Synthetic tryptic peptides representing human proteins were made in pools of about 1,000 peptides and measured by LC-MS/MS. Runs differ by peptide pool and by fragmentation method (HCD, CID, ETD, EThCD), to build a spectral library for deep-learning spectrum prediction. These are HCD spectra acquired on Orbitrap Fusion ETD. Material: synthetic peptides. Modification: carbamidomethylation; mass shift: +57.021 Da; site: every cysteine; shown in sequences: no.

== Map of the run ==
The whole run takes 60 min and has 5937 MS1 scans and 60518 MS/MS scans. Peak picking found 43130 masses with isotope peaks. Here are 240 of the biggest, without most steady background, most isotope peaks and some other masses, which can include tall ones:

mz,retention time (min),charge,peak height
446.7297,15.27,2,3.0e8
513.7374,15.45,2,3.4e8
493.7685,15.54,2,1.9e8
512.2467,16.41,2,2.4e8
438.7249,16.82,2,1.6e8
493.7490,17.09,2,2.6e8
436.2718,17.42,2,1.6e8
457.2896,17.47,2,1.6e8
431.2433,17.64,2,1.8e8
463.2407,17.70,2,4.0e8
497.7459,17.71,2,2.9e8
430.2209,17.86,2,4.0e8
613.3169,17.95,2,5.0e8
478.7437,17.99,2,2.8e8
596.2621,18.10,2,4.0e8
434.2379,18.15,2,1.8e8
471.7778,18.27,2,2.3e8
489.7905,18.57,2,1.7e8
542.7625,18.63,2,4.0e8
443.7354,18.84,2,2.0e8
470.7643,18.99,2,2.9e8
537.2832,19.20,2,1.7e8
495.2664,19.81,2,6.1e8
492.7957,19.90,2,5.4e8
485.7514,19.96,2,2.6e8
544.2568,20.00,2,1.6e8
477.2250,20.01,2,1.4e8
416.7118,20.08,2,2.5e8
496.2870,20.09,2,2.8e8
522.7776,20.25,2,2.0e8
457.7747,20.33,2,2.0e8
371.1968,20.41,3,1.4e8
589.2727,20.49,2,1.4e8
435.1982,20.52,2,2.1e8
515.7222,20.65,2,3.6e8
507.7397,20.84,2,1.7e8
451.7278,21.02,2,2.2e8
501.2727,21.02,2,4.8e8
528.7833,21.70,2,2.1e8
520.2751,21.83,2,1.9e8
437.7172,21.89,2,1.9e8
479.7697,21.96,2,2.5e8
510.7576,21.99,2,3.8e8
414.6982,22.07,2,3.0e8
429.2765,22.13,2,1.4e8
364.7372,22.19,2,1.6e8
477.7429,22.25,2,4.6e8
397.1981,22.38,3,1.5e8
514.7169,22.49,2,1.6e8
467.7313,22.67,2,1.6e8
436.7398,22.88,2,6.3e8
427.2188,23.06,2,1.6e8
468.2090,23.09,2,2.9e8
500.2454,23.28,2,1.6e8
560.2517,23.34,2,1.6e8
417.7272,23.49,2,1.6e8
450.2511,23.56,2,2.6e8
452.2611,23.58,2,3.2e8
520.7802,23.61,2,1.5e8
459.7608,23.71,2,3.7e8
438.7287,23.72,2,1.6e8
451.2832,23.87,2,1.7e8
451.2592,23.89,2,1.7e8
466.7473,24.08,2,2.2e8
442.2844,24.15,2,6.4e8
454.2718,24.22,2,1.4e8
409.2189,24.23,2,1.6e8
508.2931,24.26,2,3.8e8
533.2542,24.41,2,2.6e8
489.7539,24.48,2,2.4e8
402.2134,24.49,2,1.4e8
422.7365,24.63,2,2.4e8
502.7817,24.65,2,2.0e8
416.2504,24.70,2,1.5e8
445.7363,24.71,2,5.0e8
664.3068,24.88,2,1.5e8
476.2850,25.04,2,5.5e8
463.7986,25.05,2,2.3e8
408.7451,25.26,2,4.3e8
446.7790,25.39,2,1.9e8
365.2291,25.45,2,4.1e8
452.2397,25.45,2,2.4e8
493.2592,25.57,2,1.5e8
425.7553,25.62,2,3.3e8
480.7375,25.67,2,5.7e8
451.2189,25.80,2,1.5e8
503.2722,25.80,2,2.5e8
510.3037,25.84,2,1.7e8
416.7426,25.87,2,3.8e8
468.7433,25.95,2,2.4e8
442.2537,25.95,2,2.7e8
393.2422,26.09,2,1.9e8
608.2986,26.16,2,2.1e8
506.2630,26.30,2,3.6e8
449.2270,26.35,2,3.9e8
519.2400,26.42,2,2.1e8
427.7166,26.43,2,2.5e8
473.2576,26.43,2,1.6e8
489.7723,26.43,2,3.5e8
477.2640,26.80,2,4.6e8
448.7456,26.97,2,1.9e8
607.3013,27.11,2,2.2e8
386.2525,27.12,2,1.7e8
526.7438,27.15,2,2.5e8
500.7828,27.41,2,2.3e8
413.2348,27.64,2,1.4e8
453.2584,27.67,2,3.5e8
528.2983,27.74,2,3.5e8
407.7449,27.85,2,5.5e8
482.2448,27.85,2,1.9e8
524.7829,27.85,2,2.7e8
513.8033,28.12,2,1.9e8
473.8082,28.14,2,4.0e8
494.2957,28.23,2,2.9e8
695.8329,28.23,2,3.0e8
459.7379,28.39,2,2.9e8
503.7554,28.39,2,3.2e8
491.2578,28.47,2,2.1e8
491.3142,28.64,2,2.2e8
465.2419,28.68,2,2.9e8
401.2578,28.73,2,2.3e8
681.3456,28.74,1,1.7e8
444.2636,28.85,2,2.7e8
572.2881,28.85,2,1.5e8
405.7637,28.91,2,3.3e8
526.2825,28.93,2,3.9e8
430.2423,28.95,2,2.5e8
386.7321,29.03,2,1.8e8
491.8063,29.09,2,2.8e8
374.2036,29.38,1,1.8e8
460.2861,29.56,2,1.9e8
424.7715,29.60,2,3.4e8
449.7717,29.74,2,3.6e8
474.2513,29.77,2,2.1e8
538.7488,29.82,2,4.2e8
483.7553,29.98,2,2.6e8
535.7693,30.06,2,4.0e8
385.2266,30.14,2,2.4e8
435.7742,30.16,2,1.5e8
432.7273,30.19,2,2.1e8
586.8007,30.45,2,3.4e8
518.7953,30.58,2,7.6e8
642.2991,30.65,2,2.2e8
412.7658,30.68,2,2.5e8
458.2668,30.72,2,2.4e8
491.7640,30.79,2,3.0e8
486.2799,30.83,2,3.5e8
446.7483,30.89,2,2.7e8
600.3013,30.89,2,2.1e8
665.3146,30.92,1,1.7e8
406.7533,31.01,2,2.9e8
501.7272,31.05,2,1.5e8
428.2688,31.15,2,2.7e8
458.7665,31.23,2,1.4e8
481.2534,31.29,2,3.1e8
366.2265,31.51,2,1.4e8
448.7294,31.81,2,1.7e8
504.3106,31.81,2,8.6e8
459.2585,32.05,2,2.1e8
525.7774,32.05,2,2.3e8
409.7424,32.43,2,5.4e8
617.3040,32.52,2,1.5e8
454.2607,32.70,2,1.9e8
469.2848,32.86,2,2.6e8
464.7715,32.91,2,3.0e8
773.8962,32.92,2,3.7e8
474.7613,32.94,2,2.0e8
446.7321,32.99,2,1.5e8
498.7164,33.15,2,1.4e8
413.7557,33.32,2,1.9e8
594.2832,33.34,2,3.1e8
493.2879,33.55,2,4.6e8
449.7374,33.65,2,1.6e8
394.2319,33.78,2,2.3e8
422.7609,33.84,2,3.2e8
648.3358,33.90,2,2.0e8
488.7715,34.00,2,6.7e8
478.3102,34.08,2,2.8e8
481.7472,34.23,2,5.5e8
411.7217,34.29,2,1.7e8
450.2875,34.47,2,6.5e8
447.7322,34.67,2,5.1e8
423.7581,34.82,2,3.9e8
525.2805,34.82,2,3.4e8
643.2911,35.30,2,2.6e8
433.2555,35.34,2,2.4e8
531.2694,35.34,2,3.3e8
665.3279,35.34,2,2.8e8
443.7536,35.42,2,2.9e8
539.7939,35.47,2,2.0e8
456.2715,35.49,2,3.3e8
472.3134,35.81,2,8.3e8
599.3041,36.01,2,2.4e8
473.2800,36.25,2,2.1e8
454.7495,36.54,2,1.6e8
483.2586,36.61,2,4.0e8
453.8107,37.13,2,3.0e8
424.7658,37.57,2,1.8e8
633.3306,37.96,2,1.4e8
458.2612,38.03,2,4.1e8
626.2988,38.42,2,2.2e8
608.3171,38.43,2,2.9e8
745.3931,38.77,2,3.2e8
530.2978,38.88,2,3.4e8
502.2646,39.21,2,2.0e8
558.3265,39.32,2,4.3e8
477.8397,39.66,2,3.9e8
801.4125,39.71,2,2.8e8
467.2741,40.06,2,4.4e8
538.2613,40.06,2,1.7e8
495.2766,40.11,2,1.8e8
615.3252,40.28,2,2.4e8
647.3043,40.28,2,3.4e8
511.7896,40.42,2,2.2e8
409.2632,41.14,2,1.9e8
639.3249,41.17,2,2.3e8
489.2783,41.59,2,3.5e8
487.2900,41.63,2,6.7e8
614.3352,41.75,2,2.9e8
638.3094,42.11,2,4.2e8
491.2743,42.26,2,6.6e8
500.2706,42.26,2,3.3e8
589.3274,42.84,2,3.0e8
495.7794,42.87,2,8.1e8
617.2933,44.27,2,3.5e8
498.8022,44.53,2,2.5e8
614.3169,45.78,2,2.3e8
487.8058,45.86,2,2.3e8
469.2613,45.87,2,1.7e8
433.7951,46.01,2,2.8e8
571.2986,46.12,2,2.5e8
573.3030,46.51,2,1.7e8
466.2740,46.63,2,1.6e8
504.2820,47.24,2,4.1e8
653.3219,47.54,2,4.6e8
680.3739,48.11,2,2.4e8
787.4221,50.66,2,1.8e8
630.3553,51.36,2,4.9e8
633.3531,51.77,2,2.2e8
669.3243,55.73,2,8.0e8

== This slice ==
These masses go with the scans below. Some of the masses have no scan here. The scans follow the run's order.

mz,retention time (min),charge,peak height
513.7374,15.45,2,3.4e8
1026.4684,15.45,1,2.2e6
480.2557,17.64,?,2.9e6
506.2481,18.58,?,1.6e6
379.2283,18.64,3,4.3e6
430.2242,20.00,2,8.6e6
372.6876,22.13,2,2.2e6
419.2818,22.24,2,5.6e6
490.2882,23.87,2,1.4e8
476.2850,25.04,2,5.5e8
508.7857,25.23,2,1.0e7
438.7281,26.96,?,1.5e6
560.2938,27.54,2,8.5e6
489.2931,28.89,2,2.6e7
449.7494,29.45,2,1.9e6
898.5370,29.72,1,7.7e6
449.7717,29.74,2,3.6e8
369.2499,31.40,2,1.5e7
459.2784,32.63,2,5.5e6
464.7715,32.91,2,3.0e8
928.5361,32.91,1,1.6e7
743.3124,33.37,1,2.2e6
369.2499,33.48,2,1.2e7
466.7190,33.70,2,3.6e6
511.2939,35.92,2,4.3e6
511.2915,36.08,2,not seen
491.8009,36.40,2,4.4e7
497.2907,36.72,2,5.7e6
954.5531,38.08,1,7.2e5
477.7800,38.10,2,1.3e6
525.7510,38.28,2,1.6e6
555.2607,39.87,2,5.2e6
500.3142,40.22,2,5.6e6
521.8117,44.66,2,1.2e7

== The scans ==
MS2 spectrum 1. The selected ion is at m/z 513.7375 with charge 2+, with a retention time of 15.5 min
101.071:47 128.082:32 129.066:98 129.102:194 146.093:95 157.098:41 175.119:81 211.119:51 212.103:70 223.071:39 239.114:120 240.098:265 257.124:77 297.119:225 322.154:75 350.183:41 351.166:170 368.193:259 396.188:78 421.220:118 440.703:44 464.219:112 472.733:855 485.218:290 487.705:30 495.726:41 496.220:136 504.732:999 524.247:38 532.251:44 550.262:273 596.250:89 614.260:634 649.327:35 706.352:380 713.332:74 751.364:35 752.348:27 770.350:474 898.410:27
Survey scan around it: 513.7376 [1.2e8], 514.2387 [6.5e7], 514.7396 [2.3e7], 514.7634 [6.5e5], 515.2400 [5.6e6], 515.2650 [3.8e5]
Possible sequences:
* QQGVEYM(+15.99)R | almost certain
Fragment ions: 175.119 = y1, 322.154 = y2, 485.218 = y3, 614.260 = y4, 713.332 = y5, 770.350 = y6, 898.410 = y7, 257.124 = b2, 421.220 = y3-CH4SO, 550.262 = y4-CH4SO, 596.250 = y4-H2O, 649.327 = y5-CH4SO, 706.352 = y6-CH4SO, 440.703 = y7-H2O++, 239.114 = b2-H2O, 240.098 = b2-NH3, 297.119 = b3-NH3, 396.188 = b4-NH3, 524.247 = b5-H2O, 101.071 = a1, 504.732 = parent-H2O++, 129.102 = internal GV-CO, 157.098 = internal GV

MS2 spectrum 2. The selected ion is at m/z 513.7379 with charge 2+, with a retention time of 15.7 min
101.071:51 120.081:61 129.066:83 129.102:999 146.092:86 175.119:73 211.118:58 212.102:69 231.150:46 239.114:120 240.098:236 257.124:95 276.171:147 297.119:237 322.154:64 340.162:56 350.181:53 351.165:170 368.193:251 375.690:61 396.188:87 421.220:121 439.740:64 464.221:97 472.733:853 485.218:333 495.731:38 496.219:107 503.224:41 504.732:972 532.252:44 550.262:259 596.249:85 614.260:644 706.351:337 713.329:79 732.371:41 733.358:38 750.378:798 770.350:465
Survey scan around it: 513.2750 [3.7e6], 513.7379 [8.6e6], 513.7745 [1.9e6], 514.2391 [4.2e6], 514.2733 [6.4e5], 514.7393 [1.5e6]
The same precursor as scan 1 and at about the same time. Recurring here: scan 1's b2, y1, y2, y3, y4, y5 and y6.
Possible sequences:
* QQGVEYM(+15.99)R | almost certain
Fragment ions: 175.119 = y1, 322.154 = y2, 485.218 = y3, 614.260 = y4, 713.329 = y5, 770.350 = y6, 257.124 = b2, 421.220 = y3-CH4SO, 550.262 = y4-CH4SO, 596.249 = y4-H2O, 706.351 = y6-CH4SO, 239.114 = b2-H2O, 240.098 = b2-NH3, 297.119 = b3-NH3, 396.188 = b4-NH3, 101.071 = a1, 504.732 = parent-H2O++

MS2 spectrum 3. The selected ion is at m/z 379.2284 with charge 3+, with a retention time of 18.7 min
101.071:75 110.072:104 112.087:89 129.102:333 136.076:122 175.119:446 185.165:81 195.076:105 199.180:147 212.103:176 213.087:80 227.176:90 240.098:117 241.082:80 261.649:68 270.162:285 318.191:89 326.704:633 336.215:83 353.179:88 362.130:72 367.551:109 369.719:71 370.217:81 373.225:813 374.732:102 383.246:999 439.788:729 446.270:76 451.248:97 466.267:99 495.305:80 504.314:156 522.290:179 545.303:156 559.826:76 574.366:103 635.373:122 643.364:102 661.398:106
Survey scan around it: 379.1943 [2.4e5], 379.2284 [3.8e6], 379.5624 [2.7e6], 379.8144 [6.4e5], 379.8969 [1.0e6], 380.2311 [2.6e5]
Possible sequences:
* QEILLAHRR | almost certain
Fragment ions: 175.119 = y1, 270.162 = y4++, 326.704 = y5++, 383.246 = y6++, 439.788 = y7++, 504.314 = y8++, 451.248 = y3-NH3, 522.290 = y4-NH3, 261.649 = y4-NH3++, 635.373 = y5-NH3, 318.191 = y5-NH3++, 374.732 = y6-NH3++, 495.305 = y8-H2O++, 240.098 = b2-H2O, 241.082 = b2-NH3, 353.179 = b3-H2O, 466.267 = b4-H2O, 101.071 = a1, 373.225 = parent-H2O+++, 199.180 = internal IL-CO, 227.176 = internal IL, 110.072 = imm(H), 112.087 = imm(R-NH3)

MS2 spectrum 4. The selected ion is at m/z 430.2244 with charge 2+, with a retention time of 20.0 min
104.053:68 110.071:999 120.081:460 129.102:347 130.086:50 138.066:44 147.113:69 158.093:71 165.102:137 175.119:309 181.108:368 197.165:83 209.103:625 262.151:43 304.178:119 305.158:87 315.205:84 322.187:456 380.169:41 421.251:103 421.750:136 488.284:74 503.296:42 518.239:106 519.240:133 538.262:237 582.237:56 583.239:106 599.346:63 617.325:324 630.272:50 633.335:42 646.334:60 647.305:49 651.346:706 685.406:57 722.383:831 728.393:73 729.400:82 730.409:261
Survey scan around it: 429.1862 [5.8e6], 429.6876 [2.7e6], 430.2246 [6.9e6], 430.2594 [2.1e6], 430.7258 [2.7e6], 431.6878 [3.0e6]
Possible sequences:
* HALSEFR | almost certain
Fragment ions: 175.119 = y1, 651.346 = y5, 722.383 = y6, 209.103 = b2, 322.187 = b3, 538.262 = b5, 158.093 = y1-NH3, 305.158 = y2-NH3, 633.335 = y5-H2O, 304.178 = b3-H2O, 181.108 = a2, 110.071 = imm(H), 120.081 = imm(F)

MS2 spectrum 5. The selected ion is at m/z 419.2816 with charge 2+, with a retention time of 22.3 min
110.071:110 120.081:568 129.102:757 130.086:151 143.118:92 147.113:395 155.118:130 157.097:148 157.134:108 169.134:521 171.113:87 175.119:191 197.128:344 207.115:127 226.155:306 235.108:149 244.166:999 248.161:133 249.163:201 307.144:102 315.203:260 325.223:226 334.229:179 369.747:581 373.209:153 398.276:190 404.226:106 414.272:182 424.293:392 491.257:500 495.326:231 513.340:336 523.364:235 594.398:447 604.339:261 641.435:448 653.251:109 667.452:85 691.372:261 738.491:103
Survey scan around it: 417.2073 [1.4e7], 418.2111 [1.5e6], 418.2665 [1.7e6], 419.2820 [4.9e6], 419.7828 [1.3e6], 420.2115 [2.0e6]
Possible sequences: no confident match

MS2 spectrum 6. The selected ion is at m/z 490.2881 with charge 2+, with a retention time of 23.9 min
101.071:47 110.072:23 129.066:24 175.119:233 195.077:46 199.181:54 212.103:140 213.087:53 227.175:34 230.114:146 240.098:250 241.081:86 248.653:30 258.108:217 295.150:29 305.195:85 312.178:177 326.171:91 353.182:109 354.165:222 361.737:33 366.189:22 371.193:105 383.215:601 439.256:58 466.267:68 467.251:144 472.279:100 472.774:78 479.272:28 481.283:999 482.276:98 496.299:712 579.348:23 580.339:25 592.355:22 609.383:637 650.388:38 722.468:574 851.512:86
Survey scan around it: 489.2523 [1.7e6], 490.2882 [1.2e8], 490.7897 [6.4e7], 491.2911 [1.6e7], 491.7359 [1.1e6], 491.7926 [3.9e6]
Compared with scan 3, this peptide measures about 156.10 Da lighter. The peaks in common include scan 3's y1. Shifted by that mass, divided by the ion's charge: that scan's y5++ to 248.653 (y4++ here), y6++ to 305.195 (y5++ here), y7++ to 361.737 (y6++ here).
Possible sequences:
* QEILLAHR | almost certain
Fragment ions: 175.119 = y1, 312.178 = y2, 383.215 = y3, 496.299 = y4, 248.653 = y4++, 609.383 = y5, 305.195 = y5++, 722.468 = y6, 361.737 = y6++, 851.512 = y7, 258.108 = b2, 371.193 = b3, 295.150 = y2-NH3, 366.189 = y3-NH3, 479.272 = y4-NH3, 592.355 = y5-NH3, 240.098 = b2-H2O, 241.081 = b2-NH3, 353.182 = b3-H2O, 354.165 = b3-NH3, 466.267 = b4-H2O, 467.251 = b4-NH3, 579.348 = b5-H2O, 580.339 = b5-NH3, 650.388 = b6-H2O, 101.071 = a1, 230.114 = a2, 481.283 = parent-H2O++, 199.181 = internal IL-CO, 227.175 = internal IL, 110.072 = imm(H)

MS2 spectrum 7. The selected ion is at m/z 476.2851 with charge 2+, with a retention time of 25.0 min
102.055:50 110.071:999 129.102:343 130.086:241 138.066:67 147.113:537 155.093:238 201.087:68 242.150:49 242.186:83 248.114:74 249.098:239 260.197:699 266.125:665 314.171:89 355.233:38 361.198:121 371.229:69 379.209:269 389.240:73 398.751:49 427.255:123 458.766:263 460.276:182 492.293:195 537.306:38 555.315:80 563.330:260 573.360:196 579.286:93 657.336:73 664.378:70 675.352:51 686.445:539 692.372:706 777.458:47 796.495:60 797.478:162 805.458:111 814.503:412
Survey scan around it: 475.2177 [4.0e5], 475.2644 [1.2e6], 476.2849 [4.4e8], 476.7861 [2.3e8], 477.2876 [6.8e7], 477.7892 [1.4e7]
Possible sequences:
* HQIIAELK | almost certain
Fragment ions: 147.113 = y1, 260.197 = y2, 389.240 = y3, 460.276 = y4, 573.360 = y5, 686.445 = y6, 814.503 = y7, 266.125 = b2, 379.209 = b3, 492.293 = b4, 563.330 = b5, 692.372 = b6, 805.458 = b7, 129.102 = y1-H2O, 130.086 = y1-NH3, 242.186 = y2-H2O, 371.229 = y3-H2O, 796.495 = y7-H2O, 797.478 = y7-NH3, 398.751 = y7-H2O++, 248.114 = b2-H2O, 249.098 = b2-NH3, 361.198 = b3-H2O, 675.352 = b6-NH3, 664.378 = a6, 777.458 = a7, 201.087 = internal AE, 242.150 = internal QI, 314.171 = internal IAE, 355.233 = internal QII, 427.255 = internal IIAE, 102.055 = imm(E), 110.071 = imm(H)

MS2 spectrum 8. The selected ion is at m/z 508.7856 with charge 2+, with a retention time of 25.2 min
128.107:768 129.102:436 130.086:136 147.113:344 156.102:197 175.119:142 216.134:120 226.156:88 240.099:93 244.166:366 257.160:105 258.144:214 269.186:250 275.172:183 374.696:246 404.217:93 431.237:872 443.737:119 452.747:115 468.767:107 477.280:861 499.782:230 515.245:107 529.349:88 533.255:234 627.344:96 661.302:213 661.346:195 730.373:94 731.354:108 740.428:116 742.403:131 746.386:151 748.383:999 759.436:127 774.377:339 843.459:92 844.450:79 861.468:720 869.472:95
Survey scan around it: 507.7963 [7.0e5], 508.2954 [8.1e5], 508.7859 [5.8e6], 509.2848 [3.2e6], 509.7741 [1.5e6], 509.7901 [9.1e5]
Possible sequences:
* (+42.01)-ILSKEEQK | highly likely
Fragment ions: 147.113 = y1, 275.172 = y2, 404.217 = y3, 533.255 = y4, 661.346 = y5, 748.383 = y6, 374.696 = y6++, 861.468 = y7, 431.237 = y7++, 156.102 = b1, 269.186 = b2, 742.403 = b6, 129.102 = y1-H2O, 130.086 = y1-NH3, 257.160 = y2-H2O, 258.144 = y2-NH3, 515.245 = y4-H2O, 730.373 = y6-H2O, 731.354 = y6-NH3, 843.459 = y7-H2O, 128.107 = a1, 499.782 = parent-H2O++, 216.134 = internal SK

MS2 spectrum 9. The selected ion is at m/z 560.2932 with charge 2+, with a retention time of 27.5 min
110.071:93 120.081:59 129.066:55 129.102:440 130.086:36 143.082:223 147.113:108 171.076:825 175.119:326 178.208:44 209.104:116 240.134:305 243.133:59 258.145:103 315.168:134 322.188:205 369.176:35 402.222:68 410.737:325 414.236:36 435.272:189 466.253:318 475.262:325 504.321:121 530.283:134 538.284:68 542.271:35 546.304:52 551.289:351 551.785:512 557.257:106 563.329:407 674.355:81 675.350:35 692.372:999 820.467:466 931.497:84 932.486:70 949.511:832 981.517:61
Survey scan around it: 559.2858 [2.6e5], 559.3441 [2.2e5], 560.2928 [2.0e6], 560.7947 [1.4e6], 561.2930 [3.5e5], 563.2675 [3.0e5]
Possible sequences:
* (+42.01)-QEKEQLFR | highly likely
Fragment ions: 175.119 = y1, 322.188 = y2, 435.272 = y3, 563.329 = y4, 692.372 = y5, 820.467 = y6, 410.737 = y6++, 949.511 = y7, 475.262 = y7++, 171.076 = b1, 557.257 = b4, 546.304 = y4-NH3, 675.350 = y5-NH3, 402.222 = y6-NH3++, 931.497 = y7-H2O, 932.486 = y7-NH3, 466.253 = y7-H2O++, 143.082 = a1, 551.289 = parent-H2O++, 551.785 = parent-NH3++, 240.134 = internal EK-H2O, 258.145 = internal EK, 120.081 = imm(F)

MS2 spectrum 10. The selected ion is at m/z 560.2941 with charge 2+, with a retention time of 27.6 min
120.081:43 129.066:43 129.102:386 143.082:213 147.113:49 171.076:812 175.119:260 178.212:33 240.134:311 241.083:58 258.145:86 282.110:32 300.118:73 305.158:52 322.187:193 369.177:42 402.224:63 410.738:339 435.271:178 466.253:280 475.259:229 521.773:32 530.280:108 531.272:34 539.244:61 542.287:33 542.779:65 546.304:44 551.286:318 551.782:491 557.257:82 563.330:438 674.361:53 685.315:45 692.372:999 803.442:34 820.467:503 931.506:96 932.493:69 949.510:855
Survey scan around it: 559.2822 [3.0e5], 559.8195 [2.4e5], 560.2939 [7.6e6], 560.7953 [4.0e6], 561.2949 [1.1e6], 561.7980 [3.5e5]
The same precursor as scan 9 and at about the same time. The peaks in common include that scan's y2, y3, y4, y5, y6, y6++, y7 and y7++.
Possible sequences:
* (+42.01)-QEKEQLFR | highly likely
Fragment ions: 175.119 = y1, 322.187 = y2, 435.271 = y3, 563.330 = y4, 692.372 = y5, 820.467 = y6, 410.738 = y6++, 949.510 = y7, 475.259 = y7++, 171.076 = b1, 300.118 = b2, 557.257 = b4, 685.315 = b5, 305.158 = y2-NH3, 546.304 = y4-NH3, 674.361 = y5-H2O, 803.442 = y6-NH3, 402.224 = y6-NH3++, 931.506 = y7-H2O, 466.253 = y7-H2O++, 282.110 = b2-H2O, 539.244 = b4-H2O, 143.082 = a1, 551.286 = parent-H2O++, 551.782 = parent-NH3++, 240.134 = internal EK-H2O, 258.145 = internal EK, 120.081 = imm(F)

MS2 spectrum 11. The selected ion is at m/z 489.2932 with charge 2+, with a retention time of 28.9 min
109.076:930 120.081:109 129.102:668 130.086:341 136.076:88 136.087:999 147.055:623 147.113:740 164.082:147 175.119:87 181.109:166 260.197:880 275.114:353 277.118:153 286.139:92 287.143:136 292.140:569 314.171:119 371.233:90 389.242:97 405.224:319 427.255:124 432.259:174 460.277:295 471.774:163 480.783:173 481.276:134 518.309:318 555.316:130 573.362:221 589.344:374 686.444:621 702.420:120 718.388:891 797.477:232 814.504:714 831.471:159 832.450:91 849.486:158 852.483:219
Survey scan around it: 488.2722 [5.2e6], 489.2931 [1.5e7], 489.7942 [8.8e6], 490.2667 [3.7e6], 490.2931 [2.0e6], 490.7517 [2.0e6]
Relative to scan 7, the neutral mass is about 26.02 Da heavier. Shared peaks include scan 7's y1, y2, y3, y4, y5, y6 and y7. Moved by the same mass: scan 7's b2 to 292.140, b3 to 405.224, b4 to 518.309, b5 to 589.344, b6 to 718.388.
Possible sequences:
* (+26.02)-HQIIAELK | more likely than not
Fragment ions: 147.113 = y1, 260.197 = y2, 389.242 = y3, 460.277 = y4, 573.362 = y5, 686.444 = y6, 814.504 = y7, 164.082 = b1, 292.140 = b2, 405.224 = b3, 518.309 = b4, 589.344 = b5, 718.388 = b6, 831.471 = b7, 129.102 = y1-H2O, 130.086 = y1-NH3, 371.233 = y3-H2O, 797.477 = y7-NH3, 275.114 = b2-NH3, 136.087 = a1, 480.783 = parent-NH3++, 314.171 = internal IAE, 427.255 = internal IIAE

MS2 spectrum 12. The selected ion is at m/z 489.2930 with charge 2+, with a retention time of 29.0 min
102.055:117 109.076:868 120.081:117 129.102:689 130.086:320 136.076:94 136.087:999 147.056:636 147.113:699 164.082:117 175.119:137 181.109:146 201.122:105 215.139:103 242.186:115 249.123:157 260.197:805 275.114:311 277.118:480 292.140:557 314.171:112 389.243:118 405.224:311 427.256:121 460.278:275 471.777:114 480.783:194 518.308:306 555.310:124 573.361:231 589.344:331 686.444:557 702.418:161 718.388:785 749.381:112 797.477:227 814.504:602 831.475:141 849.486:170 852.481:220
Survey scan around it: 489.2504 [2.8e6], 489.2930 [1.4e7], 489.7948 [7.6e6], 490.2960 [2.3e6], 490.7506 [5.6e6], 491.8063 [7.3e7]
Against scan 7, the neutral mass is about 26.02 Da heavier. Recurring here: scan 7's y1, y2, y3, y4, y5, y6 and y7. Shifted by that mass: scan 7's b2 to 292.140, b3 to 405.224, b4 to 518.308, b5 to 589.344, b6 to 718.388.
Possible sequences:
* (+26.02)-HQIIAELK | more likely than not
Fragment ions: 147.113 = y1, 260.197 = y2, 389.243 = y3, 460.278 = y4, 573.361 = y5, 686.444 = y6, 814.504 = y7, 164.082 = b1, 292.140 = b2, 405.224 = b3, 518.308 = b4, 589.344 = b5, 718.388 = b6, 831.475 = b7, 129.102 = y1-H2O, 130.086 = y1-NH3, 242.186 = y2-H2O, 797.477 = y7-NH3, 275.114 = b2-NH3, 136.087 = a1, 480.783 = parent-NH3++, 314.171 = internal IAE, 427.256 = internal IIAE, 102.055 = imm(E)

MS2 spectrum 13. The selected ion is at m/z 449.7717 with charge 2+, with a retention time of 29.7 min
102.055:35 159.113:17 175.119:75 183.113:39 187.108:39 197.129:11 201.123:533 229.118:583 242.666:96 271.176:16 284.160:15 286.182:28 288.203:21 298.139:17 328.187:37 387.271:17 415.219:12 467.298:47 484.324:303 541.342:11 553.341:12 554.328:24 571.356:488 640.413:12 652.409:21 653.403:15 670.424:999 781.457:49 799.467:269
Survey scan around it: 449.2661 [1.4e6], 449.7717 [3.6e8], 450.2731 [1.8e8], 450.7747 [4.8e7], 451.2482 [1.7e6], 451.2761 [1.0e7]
Possible sequences:
* VEVSPVLR | almost certain
Fragment ions: 175.119 = y1, 288.203 = y2, 387.271 = y3, 484.324 = y4, 242.666 = y4++, 571.356 = y5, 286.182 = y5++, 670.424 = y6, 799.467 = y7, 229.118 = b2, 328.187 = b3, 415.219 = b4, 271.176 = y2-NH3, 467.298 = y4-NH3, 553.341 = y5-H2O, 554.328 = y5-NH3, 652.409 = y6-H2O, 653.403 = y6-NH3, 781.457 = y7-H2O, 201.123 = a2, 159.113 = internal VS-CO, 187.108 = internal VS, 197.129 = internal PV, 284.160 = internal VSP, 102.055 = imm(E)

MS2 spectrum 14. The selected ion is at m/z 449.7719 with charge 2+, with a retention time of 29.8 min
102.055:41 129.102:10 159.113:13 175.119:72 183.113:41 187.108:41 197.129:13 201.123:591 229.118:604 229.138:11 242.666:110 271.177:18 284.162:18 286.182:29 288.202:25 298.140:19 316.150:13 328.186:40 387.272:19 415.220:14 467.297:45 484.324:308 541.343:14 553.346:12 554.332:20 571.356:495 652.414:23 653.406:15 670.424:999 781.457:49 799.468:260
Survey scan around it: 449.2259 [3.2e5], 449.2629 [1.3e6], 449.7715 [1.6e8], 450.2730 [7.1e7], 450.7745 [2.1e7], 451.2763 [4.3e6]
The same precursor as scan 13 and at about the same time. Shared peaks include that scan's y2, y3, y4, y4++, y5, y5++, y6 and y7.
Possible sequences:
* VEVSPVLR | almost certain
Fragment ions: 175.119 = y1, 288.202 = y2, 387.272 = y3, 484.324 = y4, 242.666 = y4++, 571.356 = y5, 286.182 = y5++, 670.424 = y6, 799.468 = y7, 229.118 = b2, 328.186 = b3, 415.220 = b4, 271.177 = y2-NH3, 467.297 = y4-NH3, 553.346 = y5-H2O, 554.332 = y5-NH3, 652.414 = y6-H2O, 781.457 = y7-H2O, 201.123 = a2, 159.113 = internal VS-CO, 187.108 = internal VS, 197.129 = internal PV, 284.162 = internal VSP, 298.140 = internal EVS-H2O, 316.150 = internal EVS, 102.055 = imm(E)

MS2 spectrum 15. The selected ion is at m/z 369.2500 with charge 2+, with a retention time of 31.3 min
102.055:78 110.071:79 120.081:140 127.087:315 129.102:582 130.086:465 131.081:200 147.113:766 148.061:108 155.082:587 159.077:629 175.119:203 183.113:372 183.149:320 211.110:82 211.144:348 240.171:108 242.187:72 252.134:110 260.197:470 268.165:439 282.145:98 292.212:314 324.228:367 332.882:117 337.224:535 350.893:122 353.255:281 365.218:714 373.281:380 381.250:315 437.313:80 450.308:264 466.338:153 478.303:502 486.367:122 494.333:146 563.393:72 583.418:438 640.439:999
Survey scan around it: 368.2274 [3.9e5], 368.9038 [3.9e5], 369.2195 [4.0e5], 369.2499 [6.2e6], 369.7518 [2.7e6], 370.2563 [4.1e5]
Possible sequences:
* (+26.02)-AGIPIIK | highly likely
Fragment ions: 147.113 = y1, 260.197 = y2, 373.281 = y3, 583.418 = y5, 292.212 = y5++, 640.439 = y6, 155.082 = b2, 268.165 = b3, 365.218 = b4, 478.303 = b5, 129.102 = y1-H2O, 130.086 = y1-NH3, 242.187 = y2-H2O, 127.087 = a2, 240.171 = a3, 337.224 = a4, 450.308 = a5, 183.149 = internal IP-CO, 211.144 = internal IP, 324.228 = internal IPI, 381.250 = internal GIPI, 437.313 = internal IPII

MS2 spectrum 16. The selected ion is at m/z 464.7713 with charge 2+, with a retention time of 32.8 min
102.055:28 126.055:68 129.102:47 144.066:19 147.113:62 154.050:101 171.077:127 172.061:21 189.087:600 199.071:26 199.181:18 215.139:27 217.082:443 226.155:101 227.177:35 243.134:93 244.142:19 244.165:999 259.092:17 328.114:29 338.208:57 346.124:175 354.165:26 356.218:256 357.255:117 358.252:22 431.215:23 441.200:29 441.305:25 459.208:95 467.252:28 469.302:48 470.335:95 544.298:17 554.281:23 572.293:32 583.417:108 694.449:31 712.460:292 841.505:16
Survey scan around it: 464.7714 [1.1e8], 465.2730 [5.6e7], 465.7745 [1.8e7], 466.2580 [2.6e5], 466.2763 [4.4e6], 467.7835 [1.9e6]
Possible sequences:
* SEEILIPK | almost certain
Fragment ions: 147.113 = y1, 244.165 = y2, 470.335 = y4, 583.417 = y5, 712.460 = y6, 841.505 = y7, 217.082 = b2, 346.124 = b3, 459.208 = b4, 572.293 = b5, 129.102 = y1-H2O, 226.155 = y2-H2O, 694.449 = y6-H2O, 199.071 = b2-H2O, 328.114 = b3-H2O, 441.200 = b4-H2O, 554.281 = b5-H2O, 189.087 = a2, 431.215 = a4, 544.298 = a5, 199.181 = internal IL-CO, 215.139 = internal EI-CO, 227.177 = internal IL, 243.134 = internal EI, 259.092 = internal EE, 338.208 = internal EIL-H2O, 356.218 = internal EIL, 469.302 = internal EILI, 102.055 = imm(E)

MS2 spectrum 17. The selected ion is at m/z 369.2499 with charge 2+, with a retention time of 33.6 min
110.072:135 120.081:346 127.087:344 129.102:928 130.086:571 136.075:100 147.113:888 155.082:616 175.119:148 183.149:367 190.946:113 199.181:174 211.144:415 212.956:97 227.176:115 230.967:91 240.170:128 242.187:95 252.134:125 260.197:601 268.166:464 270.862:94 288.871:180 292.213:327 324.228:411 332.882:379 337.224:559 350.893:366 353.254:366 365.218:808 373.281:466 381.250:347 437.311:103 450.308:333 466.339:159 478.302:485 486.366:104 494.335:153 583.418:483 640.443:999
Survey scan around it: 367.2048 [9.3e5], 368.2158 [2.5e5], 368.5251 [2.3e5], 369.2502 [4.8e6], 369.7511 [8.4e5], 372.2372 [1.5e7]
The same precursor as scan 15, but 2 min later. The peaks in common include scan 15's b4, b5, y1, y2, y3, y5, y5++ and y6.
Possible sequences:
* (+26.02)-AGIPIIK | highly likely
Fragment ions: 147.113 = y1, 260.197 = y2, 373.281 = y3, 583.418 = y5, 292.213 = y5++, 640.443 = y6, 155.082 = b2, 268.166 = b3, 365.218 = b4, 478.302 = b5, 129.102 = y1-H2O, 130.086 = y1-NH3, 242.187 = y2-H2O, 127.087 = a2, 240.170 = a3, 337.224 = a4, 450.308 = a5, 183.149 = internal IP-CO, 199.181 = internal II-CO, 211.144 = internal IP, 227.176 = internal II, 324.228 = internal IPI, 381.250 = internal GIPI, 437.311 = internal IPII

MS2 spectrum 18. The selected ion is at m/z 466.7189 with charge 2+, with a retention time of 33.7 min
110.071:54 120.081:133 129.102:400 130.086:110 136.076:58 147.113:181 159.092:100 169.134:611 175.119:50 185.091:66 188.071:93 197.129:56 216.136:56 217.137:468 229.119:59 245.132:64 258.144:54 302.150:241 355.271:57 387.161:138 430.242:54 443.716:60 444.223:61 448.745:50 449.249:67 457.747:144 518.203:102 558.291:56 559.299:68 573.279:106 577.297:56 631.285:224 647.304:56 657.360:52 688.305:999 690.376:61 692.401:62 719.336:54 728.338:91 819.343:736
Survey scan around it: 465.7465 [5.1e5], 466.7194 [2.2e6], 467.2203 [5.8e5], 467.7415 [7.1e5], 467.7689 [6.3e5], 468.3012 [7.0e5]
Possible sequences:
* LMDRDPW | almost certain
Fragment ions: 302.150 = y2, 573.279 = y4, 688.305 = y5, 819.343 = y6, 245.132 = b2, 631.285 = b5, 728.338 = b6, 217.137 = a2, 387.161 = internal DRD, 518.203 = internal MDRD, 159.092 = imm(W)

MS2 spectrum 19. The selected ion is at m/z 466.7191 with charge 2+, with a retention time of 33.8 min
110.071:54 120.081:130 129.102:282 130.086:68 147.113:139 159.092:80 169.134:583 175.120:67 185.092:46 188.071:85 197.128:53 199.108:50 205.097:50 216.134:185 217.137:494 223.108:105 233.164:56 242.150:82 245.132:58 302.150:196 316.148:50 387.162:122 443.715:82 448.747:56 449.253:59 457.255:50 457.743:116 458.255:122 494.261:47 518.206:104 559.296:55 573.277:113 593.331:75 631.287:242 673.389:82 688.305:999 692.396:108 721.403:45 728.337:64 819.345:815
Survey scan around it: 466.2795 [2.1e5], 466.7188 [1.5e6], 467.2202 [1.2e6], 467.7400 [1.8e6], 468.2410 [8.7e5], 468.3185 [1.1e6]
Same precursor as scan 18 and at about the same time. Shared peaks include scan 18's b2, b5, b6, y2, y4, y5 and y6.
Possible sequences:
* LMDRDPW | almost certain
Fragment ions: 205.097 = y1, 302.150 = y2, 573.277 = y4, 688.305 = y5, 819.345 = y6, 245.132 = b2, 631.287 = b5, 316.148 = b5++, 728.337 = b6, 217.137 = a2, 387.162 = internal DRD, 518.206 = internal MDRD, 159.092 = imm(W)

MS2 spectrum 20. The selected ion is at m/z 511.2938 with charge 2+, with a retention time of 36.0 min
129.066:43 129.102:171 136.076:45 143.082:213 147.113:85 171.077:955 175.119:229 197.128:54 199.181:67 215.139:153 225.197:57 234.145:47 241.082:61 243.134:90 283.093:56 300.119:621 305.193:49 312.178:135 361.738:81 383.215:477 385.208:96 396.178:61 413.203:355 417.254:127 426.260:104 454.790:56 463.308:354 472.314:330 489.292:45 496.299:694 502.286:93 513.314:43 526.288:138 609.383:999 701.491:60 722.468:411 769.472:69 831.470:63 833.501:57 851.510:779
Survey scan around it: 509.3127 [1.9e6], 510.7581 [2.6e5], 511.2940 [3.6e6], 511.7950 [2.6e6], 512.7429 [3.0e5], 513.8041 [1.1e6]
Relative to scan 6, the neutral mass is about 42.01 Da heavier. The peaks in common include scan 6's y2, y3, y4, y5, y5++, y6, y6++ and y7. Moved by the same mass: scan 6's b2 to 300.119, b3 to 413.203.
Possible sequences:
* (+42.01)-QEILLAHR | highly likely
Fragment ions: 175.119 = y1, 312.178 = y2, 383.215 = y3, 496.299 = y4, 609.383 = y5, 305.193 = y5++, 722.468 = y6, 361.738 = y6++, 851.510 = y7, 426.260 = y7++, 171.077 = b1, 300.119 = b2, 413.203 = b3, 526.288 = b4, 833.501 = y7-H2O, 417.254 = y7-H2O++, 283.093 = b2-NH3, 396.178 = b3-NH3, 143.082 = a1, 385.208 = a3, 502.286 = parent-H2O++, 215.139 = internal EI-CO, 243.134 = internal EI

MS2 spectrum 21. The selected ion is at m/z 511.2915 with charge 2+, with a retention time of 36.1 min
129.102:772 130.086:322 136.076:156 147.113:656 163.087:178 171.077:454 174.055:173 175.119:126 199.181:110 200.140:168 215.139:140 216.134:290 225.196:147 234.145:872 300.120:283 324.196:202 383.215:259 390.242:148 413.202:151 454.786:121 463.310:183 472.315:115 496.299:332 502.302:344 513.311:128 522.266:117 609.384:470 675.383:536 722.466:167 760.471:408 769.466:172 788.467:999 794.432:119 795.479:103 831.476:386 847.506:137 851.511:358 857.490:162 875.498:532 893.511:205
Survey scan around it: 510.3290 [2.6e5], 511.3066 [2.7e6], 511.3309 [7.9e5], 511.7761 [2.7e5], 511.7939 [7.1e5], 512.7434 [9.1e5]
Same precursor as scan 20 and at about the same time. The peaks in common include that scan's b2, b3, y1, y3, y4, y5, y6 and y7.
Possible sequences:
* (+42.01)-QEILLAHR | highly likely
Fragment ions: 175.119 = y1, 383.215 = y3, 496.299 = y4, 609.384 = y5, 722.466 = y6, 851.511 = y7, 171.077 = b1, 300.120 = b2, 413.202 = b3

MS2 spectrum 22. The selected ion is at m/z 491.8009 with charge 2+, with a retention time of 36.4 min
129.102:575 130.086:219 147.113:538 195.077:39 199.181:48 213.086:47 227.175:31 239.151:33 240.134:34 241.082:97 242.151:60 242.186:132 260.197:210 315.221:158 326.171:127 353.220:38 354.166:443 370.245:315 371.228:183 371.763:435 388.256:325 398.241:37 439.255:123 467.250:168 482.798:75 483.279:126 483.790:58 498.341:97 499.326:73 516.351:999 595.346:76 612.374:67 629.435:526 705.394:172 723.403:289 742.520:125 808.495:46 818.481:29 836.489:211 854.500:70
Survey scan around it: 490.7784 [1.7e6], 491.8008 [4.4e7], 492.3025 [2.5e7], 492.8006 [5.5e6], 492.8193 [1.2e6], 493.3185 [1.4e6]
Possible sequences:
* EE(-18.01)LLKQLK | about even
* E(-18.01)ELLKQLK | about even
Localization is not certain.
Fragment ions (best match): 147.113 = y1, 260.197 = y2, 388.256 = y3, 516.351 = y4, 629.435 = y5, 315.221 = y5++, 742.520 = y6, 371.763 = y6++, 241.082 = b2, 354.166 = b3, 467.250 = b4, 595.346 = b5, 723.403 = b6, 836.489 = b7, 129.102 = y1-H2O, 130.086 = y1-NH3, 242.186 = y2-H2O, 370.245 = y3-H2O, 371.228 = y3-NH3, 498.341 = y4-H2O, 499.326 = y4-NH3, 705.394 = b6-H2O, 818.481 = b7-H2O, 213.086 = a2, 326.171 = a3, 439.255 = a4, 808.495 = a7, 482.798 = parent-H2O++, 199.181 = internal LL-CO, 227.175 = internal LL, 242.151 = internal QL

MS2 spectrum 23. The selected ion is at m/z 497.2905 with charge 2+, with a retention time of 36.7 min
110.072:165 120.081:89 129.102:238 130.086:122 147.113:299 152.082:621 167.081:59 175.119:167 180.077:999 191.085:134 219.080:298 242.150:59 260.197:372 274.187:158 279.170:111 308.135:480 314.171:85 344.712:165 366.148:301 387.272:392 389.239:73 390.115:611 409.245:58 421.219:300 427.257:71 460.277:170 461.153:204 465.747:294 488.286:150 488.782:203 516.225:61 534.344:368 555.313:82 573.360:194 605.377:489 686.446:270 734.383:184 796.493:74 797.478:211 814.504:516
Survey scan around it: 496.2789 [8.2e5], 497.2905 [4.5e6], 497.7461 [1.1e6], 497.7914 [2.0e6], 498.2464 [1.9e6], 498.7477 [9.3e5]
Relative to scan 7, this peptide measures about 42.01 Da heavier. Recurring here: scan 7's y1, y2, y3, y4, y5, y6 and y7. Moved by the same mass: that scan's b2 to 308.135, b3 to 421.219, b6 to 734.383.
Possible sequences:
* (+42.01)-HQIIAELK | highly likely
Fragment ions: 147.113 = y1, 260.197 = y2, 389.239 = y3, 460.277 = y4, 573.360 = y5, 686.446 = y6, 814.504 = y7, 180.077 = b1, 308.135 = b2, 421.219 = b3, 734.383 = b6, 129.102 = y1-H2O, 130.086 = y1-NH3, 796.493 = y7-H2O, 797.478 = y7-NH3, 152.082 = a1, 488.286 = parent-H2O++, 488.782 = parent-NH3++, 242.150 = internal QI, 314.171 = internal IAE, 427.257 = internal IIAE, 110.072 = imm(H)

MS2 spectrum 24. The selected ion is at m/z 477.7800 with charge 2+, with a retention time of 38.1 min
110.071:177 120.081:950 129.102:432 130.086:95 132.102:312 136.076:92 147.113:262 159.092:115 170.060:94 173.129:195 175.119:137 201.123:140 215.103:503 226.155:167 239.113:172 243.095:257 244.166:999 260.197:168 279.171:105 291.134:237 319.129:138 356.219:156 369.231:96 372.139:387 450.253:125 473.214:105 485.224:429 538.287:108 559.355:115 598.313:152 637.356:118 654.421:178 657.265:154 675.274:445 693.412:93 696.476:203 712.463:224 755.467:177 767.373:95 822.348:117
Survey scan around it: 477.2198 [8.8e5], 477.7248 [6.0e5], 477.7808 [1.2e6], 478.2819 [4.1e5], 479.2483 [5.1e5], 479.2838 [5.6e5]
Relative to scan 16, this peptide measures about 26.02 Da heavier. Shared peaks include that scan's y1, y2 and y6. Shifted by that mass: scan 16's b2 to 243.095, b3 to 372.139, b4 to 485.224, b5 to 598.313.
Possible sequences:
* (+26.02)-SEEILIPK | highly likely
Fragment ions: 147.113 = y1, 244.166 = y2, 712.463 = y6, 243.095 = b2, 372.139 = b3, 485.224 = b4, 598.313 = b5, 129.102 = y1-H2O, 130.086 = y1-NH3, 226.155 = y2-H2O, 215.103 = a2, 356.219 = internal EIL

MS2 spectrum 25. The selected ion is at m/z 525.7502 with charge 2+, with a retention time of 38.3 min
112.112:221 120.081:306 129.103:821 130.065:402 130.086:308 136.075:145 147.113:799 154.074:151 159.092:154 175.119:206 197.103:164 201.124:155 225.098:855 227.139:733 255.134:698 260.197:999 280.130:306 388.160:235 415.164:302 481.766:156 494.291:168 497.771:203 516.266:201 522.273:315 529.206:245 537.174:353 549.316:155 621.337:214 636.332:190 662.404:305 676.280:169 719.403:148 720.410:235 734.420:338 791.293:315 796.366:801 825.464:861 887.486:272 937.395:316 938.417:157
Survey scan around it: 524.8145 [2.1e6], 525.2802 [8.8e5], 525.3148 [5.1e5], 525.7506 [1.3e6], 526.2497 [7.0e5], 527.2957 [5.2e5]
Possible sequences:
* (+26.02)-LDCNFDIK | highly likely
Fragment ions: 147.113 = y1, 260.197 = y2, 636.332 = y5, 796.366 = y6, 255.134 = b2, 415.164 = b3, 529.206 = b4, 676.280 = b5, 791.293 = b6, 129.103 = y1-H2O, 130.086 = y1-NH3, 112.112 = a1, 227.139 = a2, 537.174 = internal DCNF, 120.081 = imm(F)

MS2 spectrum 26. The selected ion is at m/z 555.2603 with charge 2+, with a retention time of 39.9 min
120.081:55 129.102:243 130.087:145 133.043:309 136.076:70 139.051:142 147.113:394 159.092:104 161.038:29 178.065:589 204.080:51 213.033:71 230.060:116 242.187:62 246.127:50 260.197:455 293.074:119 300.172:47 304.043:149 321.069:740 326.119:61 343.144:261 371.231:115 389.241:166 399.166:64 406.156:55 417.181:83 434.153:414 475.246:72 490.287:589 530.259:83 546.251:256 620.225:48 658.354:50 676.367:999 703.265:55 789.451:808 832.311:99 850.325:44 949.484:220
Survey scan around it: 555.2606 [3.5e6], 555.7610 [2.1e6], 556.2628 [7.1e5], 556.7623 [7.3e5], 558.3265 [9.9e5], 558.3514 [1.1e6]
Possible sequences:
* CCLWTELK | almost certain
Fragment ions: 147.113 = y1, 260.197 = y2, 389.241 = y3, 490.287 = y4, 676.367 = y5, 789.451 = y6, 949.484 = y7, 475.246 = y7++, 321.069 = b2, 434.153 = b3, 850.325 = b6, 129.102 = y1-H2O, 130.087 = y1-NH3, 242.187 = y2-H2O, 371.231 = y3-H2O, 658.354 = y5-H2O, 703.265 = b5-H2O, 832.311 = b6-H2O, 133.043 = a1, 293.074 = a2, 406.156 = a3, 546.251 = parent-H2O++, 300.172 = internal LW, 530.259 = internal LWTE, 159.092 = imm(W)

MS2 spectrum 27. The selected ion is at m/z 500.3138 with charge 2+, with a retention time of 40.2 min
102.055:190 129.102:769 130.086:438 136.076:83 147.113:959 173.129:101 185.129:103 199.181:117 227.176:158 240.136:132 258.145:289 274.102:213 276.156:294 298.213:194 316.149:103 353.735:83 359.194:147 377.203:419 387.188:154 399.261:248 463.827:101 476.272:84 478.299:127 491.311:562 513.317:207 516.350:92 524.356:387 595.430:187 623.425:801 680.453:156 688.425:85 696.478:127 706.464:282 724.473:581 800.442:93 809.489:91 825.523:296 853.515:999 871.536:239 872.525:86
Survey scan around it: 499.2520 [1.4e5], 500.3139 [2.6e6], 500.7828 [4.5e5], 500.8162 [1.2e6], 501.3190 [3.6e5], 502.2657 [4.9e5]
Possible sequences:
* (+42.01)-LRVLVTEK | highly likely
Fragment ions: 147.113 = y1, 276.156 = y2, 377.203 = y3, 476.272 = y4, 688.425 = y6, 524.356 = b4, 623.425 = b5, 724.473 = b6, 853.515 = b7, 129.102 = y1-H2O, 130.086 = y1-NH3, 258.145 = y2-H2O, 359.194 = y3-H2O, 706.464 = b6-H2O, 353.735 = b6-H2O++, 595.430 = a5, 696.478 = a6, 825.523 = a7, 491.311 = parent-H2O++, 102.055 = imm(E)

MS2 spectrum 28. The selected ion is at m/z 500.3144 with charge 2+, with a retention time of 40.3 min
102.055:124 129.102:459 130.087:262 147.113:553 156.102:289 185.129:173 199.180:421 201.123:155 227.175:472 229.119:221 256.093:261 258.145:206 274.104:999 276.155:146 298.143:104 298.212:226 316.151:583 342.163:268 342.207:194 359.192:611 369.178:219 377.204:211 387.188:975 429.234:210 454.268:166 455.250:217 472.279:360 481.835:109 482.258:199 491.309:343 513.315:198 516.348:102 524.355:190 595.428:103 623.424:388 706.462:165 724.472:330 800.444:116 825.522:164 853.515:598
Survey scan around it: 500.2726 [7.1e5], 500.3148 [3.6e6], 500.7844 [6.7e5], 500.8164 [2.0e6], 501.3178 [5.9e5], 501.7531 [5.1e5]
Same precursor as scan 27 and at about the same time. Shared peaks include scan 27's b4, b5, b6, b7, y1, y2 and y3.
Possible sequences:
* (+42.01)-LRVLVTEK | more likely than not
Fragment ions: 147.113 = y1, 276.155 = y2, 377.204 = y3, 156.102 = b1, 524.355 = b4, 623.424 = b5, 724.472 = b6, 853.515 = b7, 129.102 = y1-H2O, 130.087 = y1-NH3, 258.145 = y2-H2O, 359.192 = y3-H2O, 706.462 = b6-H2O, 595.428 = a5, 825.522 = a7, 491.309 = parent-H2O++, 102.055 = imm(E)

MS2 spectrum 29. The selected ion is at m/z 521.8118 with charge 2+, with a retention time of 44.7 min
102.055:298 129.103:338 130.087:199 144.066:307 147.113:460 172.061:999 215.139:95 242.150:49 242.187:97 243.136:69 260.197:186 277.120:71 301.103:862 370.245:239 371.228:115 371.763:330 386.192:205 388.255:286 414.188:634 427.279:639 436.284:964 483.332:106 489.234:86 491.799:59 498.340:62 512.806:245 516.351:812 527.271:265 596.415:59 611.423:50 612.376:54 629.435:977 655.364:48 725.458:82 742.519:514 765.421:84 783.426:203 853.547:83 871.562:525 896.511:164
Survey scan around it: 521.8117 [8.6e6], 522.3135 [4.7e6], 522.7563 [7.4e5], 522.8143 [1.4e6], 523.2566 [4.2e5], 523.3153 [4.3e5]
Possible sequences:
* (+42.01)-EELLKQLK | highly likely
Fragment ions: 147.113 = y1, 260.197 = y2, 388.255 = y3, 516.351 = y4, 629.435 = y5, 742.519 = y6, 371.763 = y6++, 871.562 = y7, 436.284 = y7++, 172.061 = b1, 301.103 = b2, 414.188 = b3, 527.271 = b4, 655.364 = b5, 783.426 = b6, 896.511 = b7, 129.103 = y1-H2O, 130.087 = y1-NH3, 242.187 = y2-H2O, 370.245 = y3-H2O, 371.228 = y3-NH3, 498.340 = y4-H2O, 853.547 = y7-H2O, 427.279 = y7-H2O++, 765.421 = b6-H2O, 144.066 = a1, 386.192 = a3, 512.806 = parent-H2O++, 215.139 = internal EL-CO, 242.150 = internal QL, 243.136 = internal EL, 483.332 = internal LLKQ, 102.055 = imm(E)

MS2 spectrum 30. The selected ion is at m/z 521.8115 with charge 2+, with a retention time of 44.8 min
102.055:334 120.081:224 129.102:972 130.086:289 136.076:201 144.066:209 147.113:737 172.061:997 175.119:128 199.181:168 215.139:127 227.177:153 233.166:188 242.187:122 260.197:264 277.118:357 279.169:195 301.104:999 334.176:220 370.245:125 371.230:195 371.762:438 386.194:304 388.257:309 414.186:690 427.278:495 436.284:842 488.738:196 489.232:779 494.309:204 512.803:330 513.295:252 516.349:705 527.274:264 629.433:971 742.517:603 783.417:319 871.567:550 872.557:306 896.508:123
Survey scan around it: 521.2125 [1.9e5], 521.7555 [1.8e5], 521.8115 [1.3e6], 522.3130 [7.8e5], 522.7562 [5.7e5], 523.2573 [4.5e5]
The same precursor as scan 29 and at about the same time. Recurring here: that scan's y2, y3, y4, y5, y6, y6++, y7 and y7++.
Possible sequences:
* (+42.01)-EELLKQLK | highly likely
Fragment ions: 147.113 = y1, 260.197 = y2, 388.257 = y3, 516.349 = y4, 629.433 = y5, 742.517 = y6, 371.762 = y6++, 871.567 = y7, 436.284 = y7++, 172.061 = b1, 301.104 = b2, 414.186 = b3, 527.274 = b4, 783.417 = b6, 896.508 = b7, 129.102 = y1-H2O, 130.086 = y1-NH3, 242.187 = y2-H2O, 370.245 = y3-H2O, 371.230 = y3-NH3, 427.278 = y7-H2O++, 144.066 = a1, 386.194 = a3, 512.803 = parent-H2O++, 513.295 = parent-NH3++, 199.181 = internal LL-CO, 227.177 = internal LL, 102.055 = imm(E)

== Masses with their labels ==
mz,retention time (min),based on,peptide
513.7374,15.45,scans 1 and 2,QQGVEYM(+15.99)R
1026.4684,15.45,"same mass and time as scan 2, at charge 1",QQGVEYM(+15.99)R
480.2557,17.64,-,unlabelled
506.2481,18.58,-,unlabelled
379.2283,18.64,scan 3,QEILLAHRR
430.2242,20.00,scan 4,HALSEFR
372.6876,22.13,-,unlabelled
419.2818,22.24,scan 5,unlabelled
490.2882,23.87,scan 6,QEILLAHR
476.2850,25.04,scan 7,HQIIAELK
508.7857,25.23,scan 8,(+42.01)-ILSKEEQK
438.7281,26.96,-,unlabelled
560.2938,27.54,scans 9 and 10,(+42.01)-QEKEQLFR
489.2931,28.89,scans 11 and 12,(+26.02)-HQIIAELK (uncertain)
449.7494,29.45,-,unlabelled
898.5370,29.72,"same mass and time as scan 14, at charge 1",VEVSPVLR
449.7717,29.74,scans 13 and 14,VEVSPVLR
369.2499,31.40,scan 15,(+26.02)-AGIPIIK
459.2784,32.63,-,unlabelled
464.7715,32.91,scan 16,SEEILIPK
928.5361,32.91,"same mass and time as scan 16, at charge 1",SEEILIPK
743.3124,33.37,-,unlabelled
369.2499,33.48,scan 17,(+26.02)-AGIPIIK
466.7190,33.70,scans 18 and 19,LMDRDPW
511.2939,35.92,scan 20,(+42.01)-QEILLAHR
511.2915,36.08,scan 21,(+42.01)-QEILLAHR
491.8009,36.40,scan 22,EE(-18.01)LLKQLK (site uncertain)
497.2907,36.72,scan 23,(+42.01)-HQIIAELK
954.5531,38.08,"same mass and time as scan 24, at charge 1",(+26.02)-SEEILIPK
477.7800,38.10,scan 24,(+26.02)-SEEILIPK
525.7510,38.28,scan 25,(+26.02)-LDCNFDIK
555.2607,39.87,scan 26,CCLWTELK
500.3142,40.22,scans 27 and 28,(+42.01)-LRVLVTEK
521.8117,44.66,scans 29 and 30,(+42.01)-EELLKQLK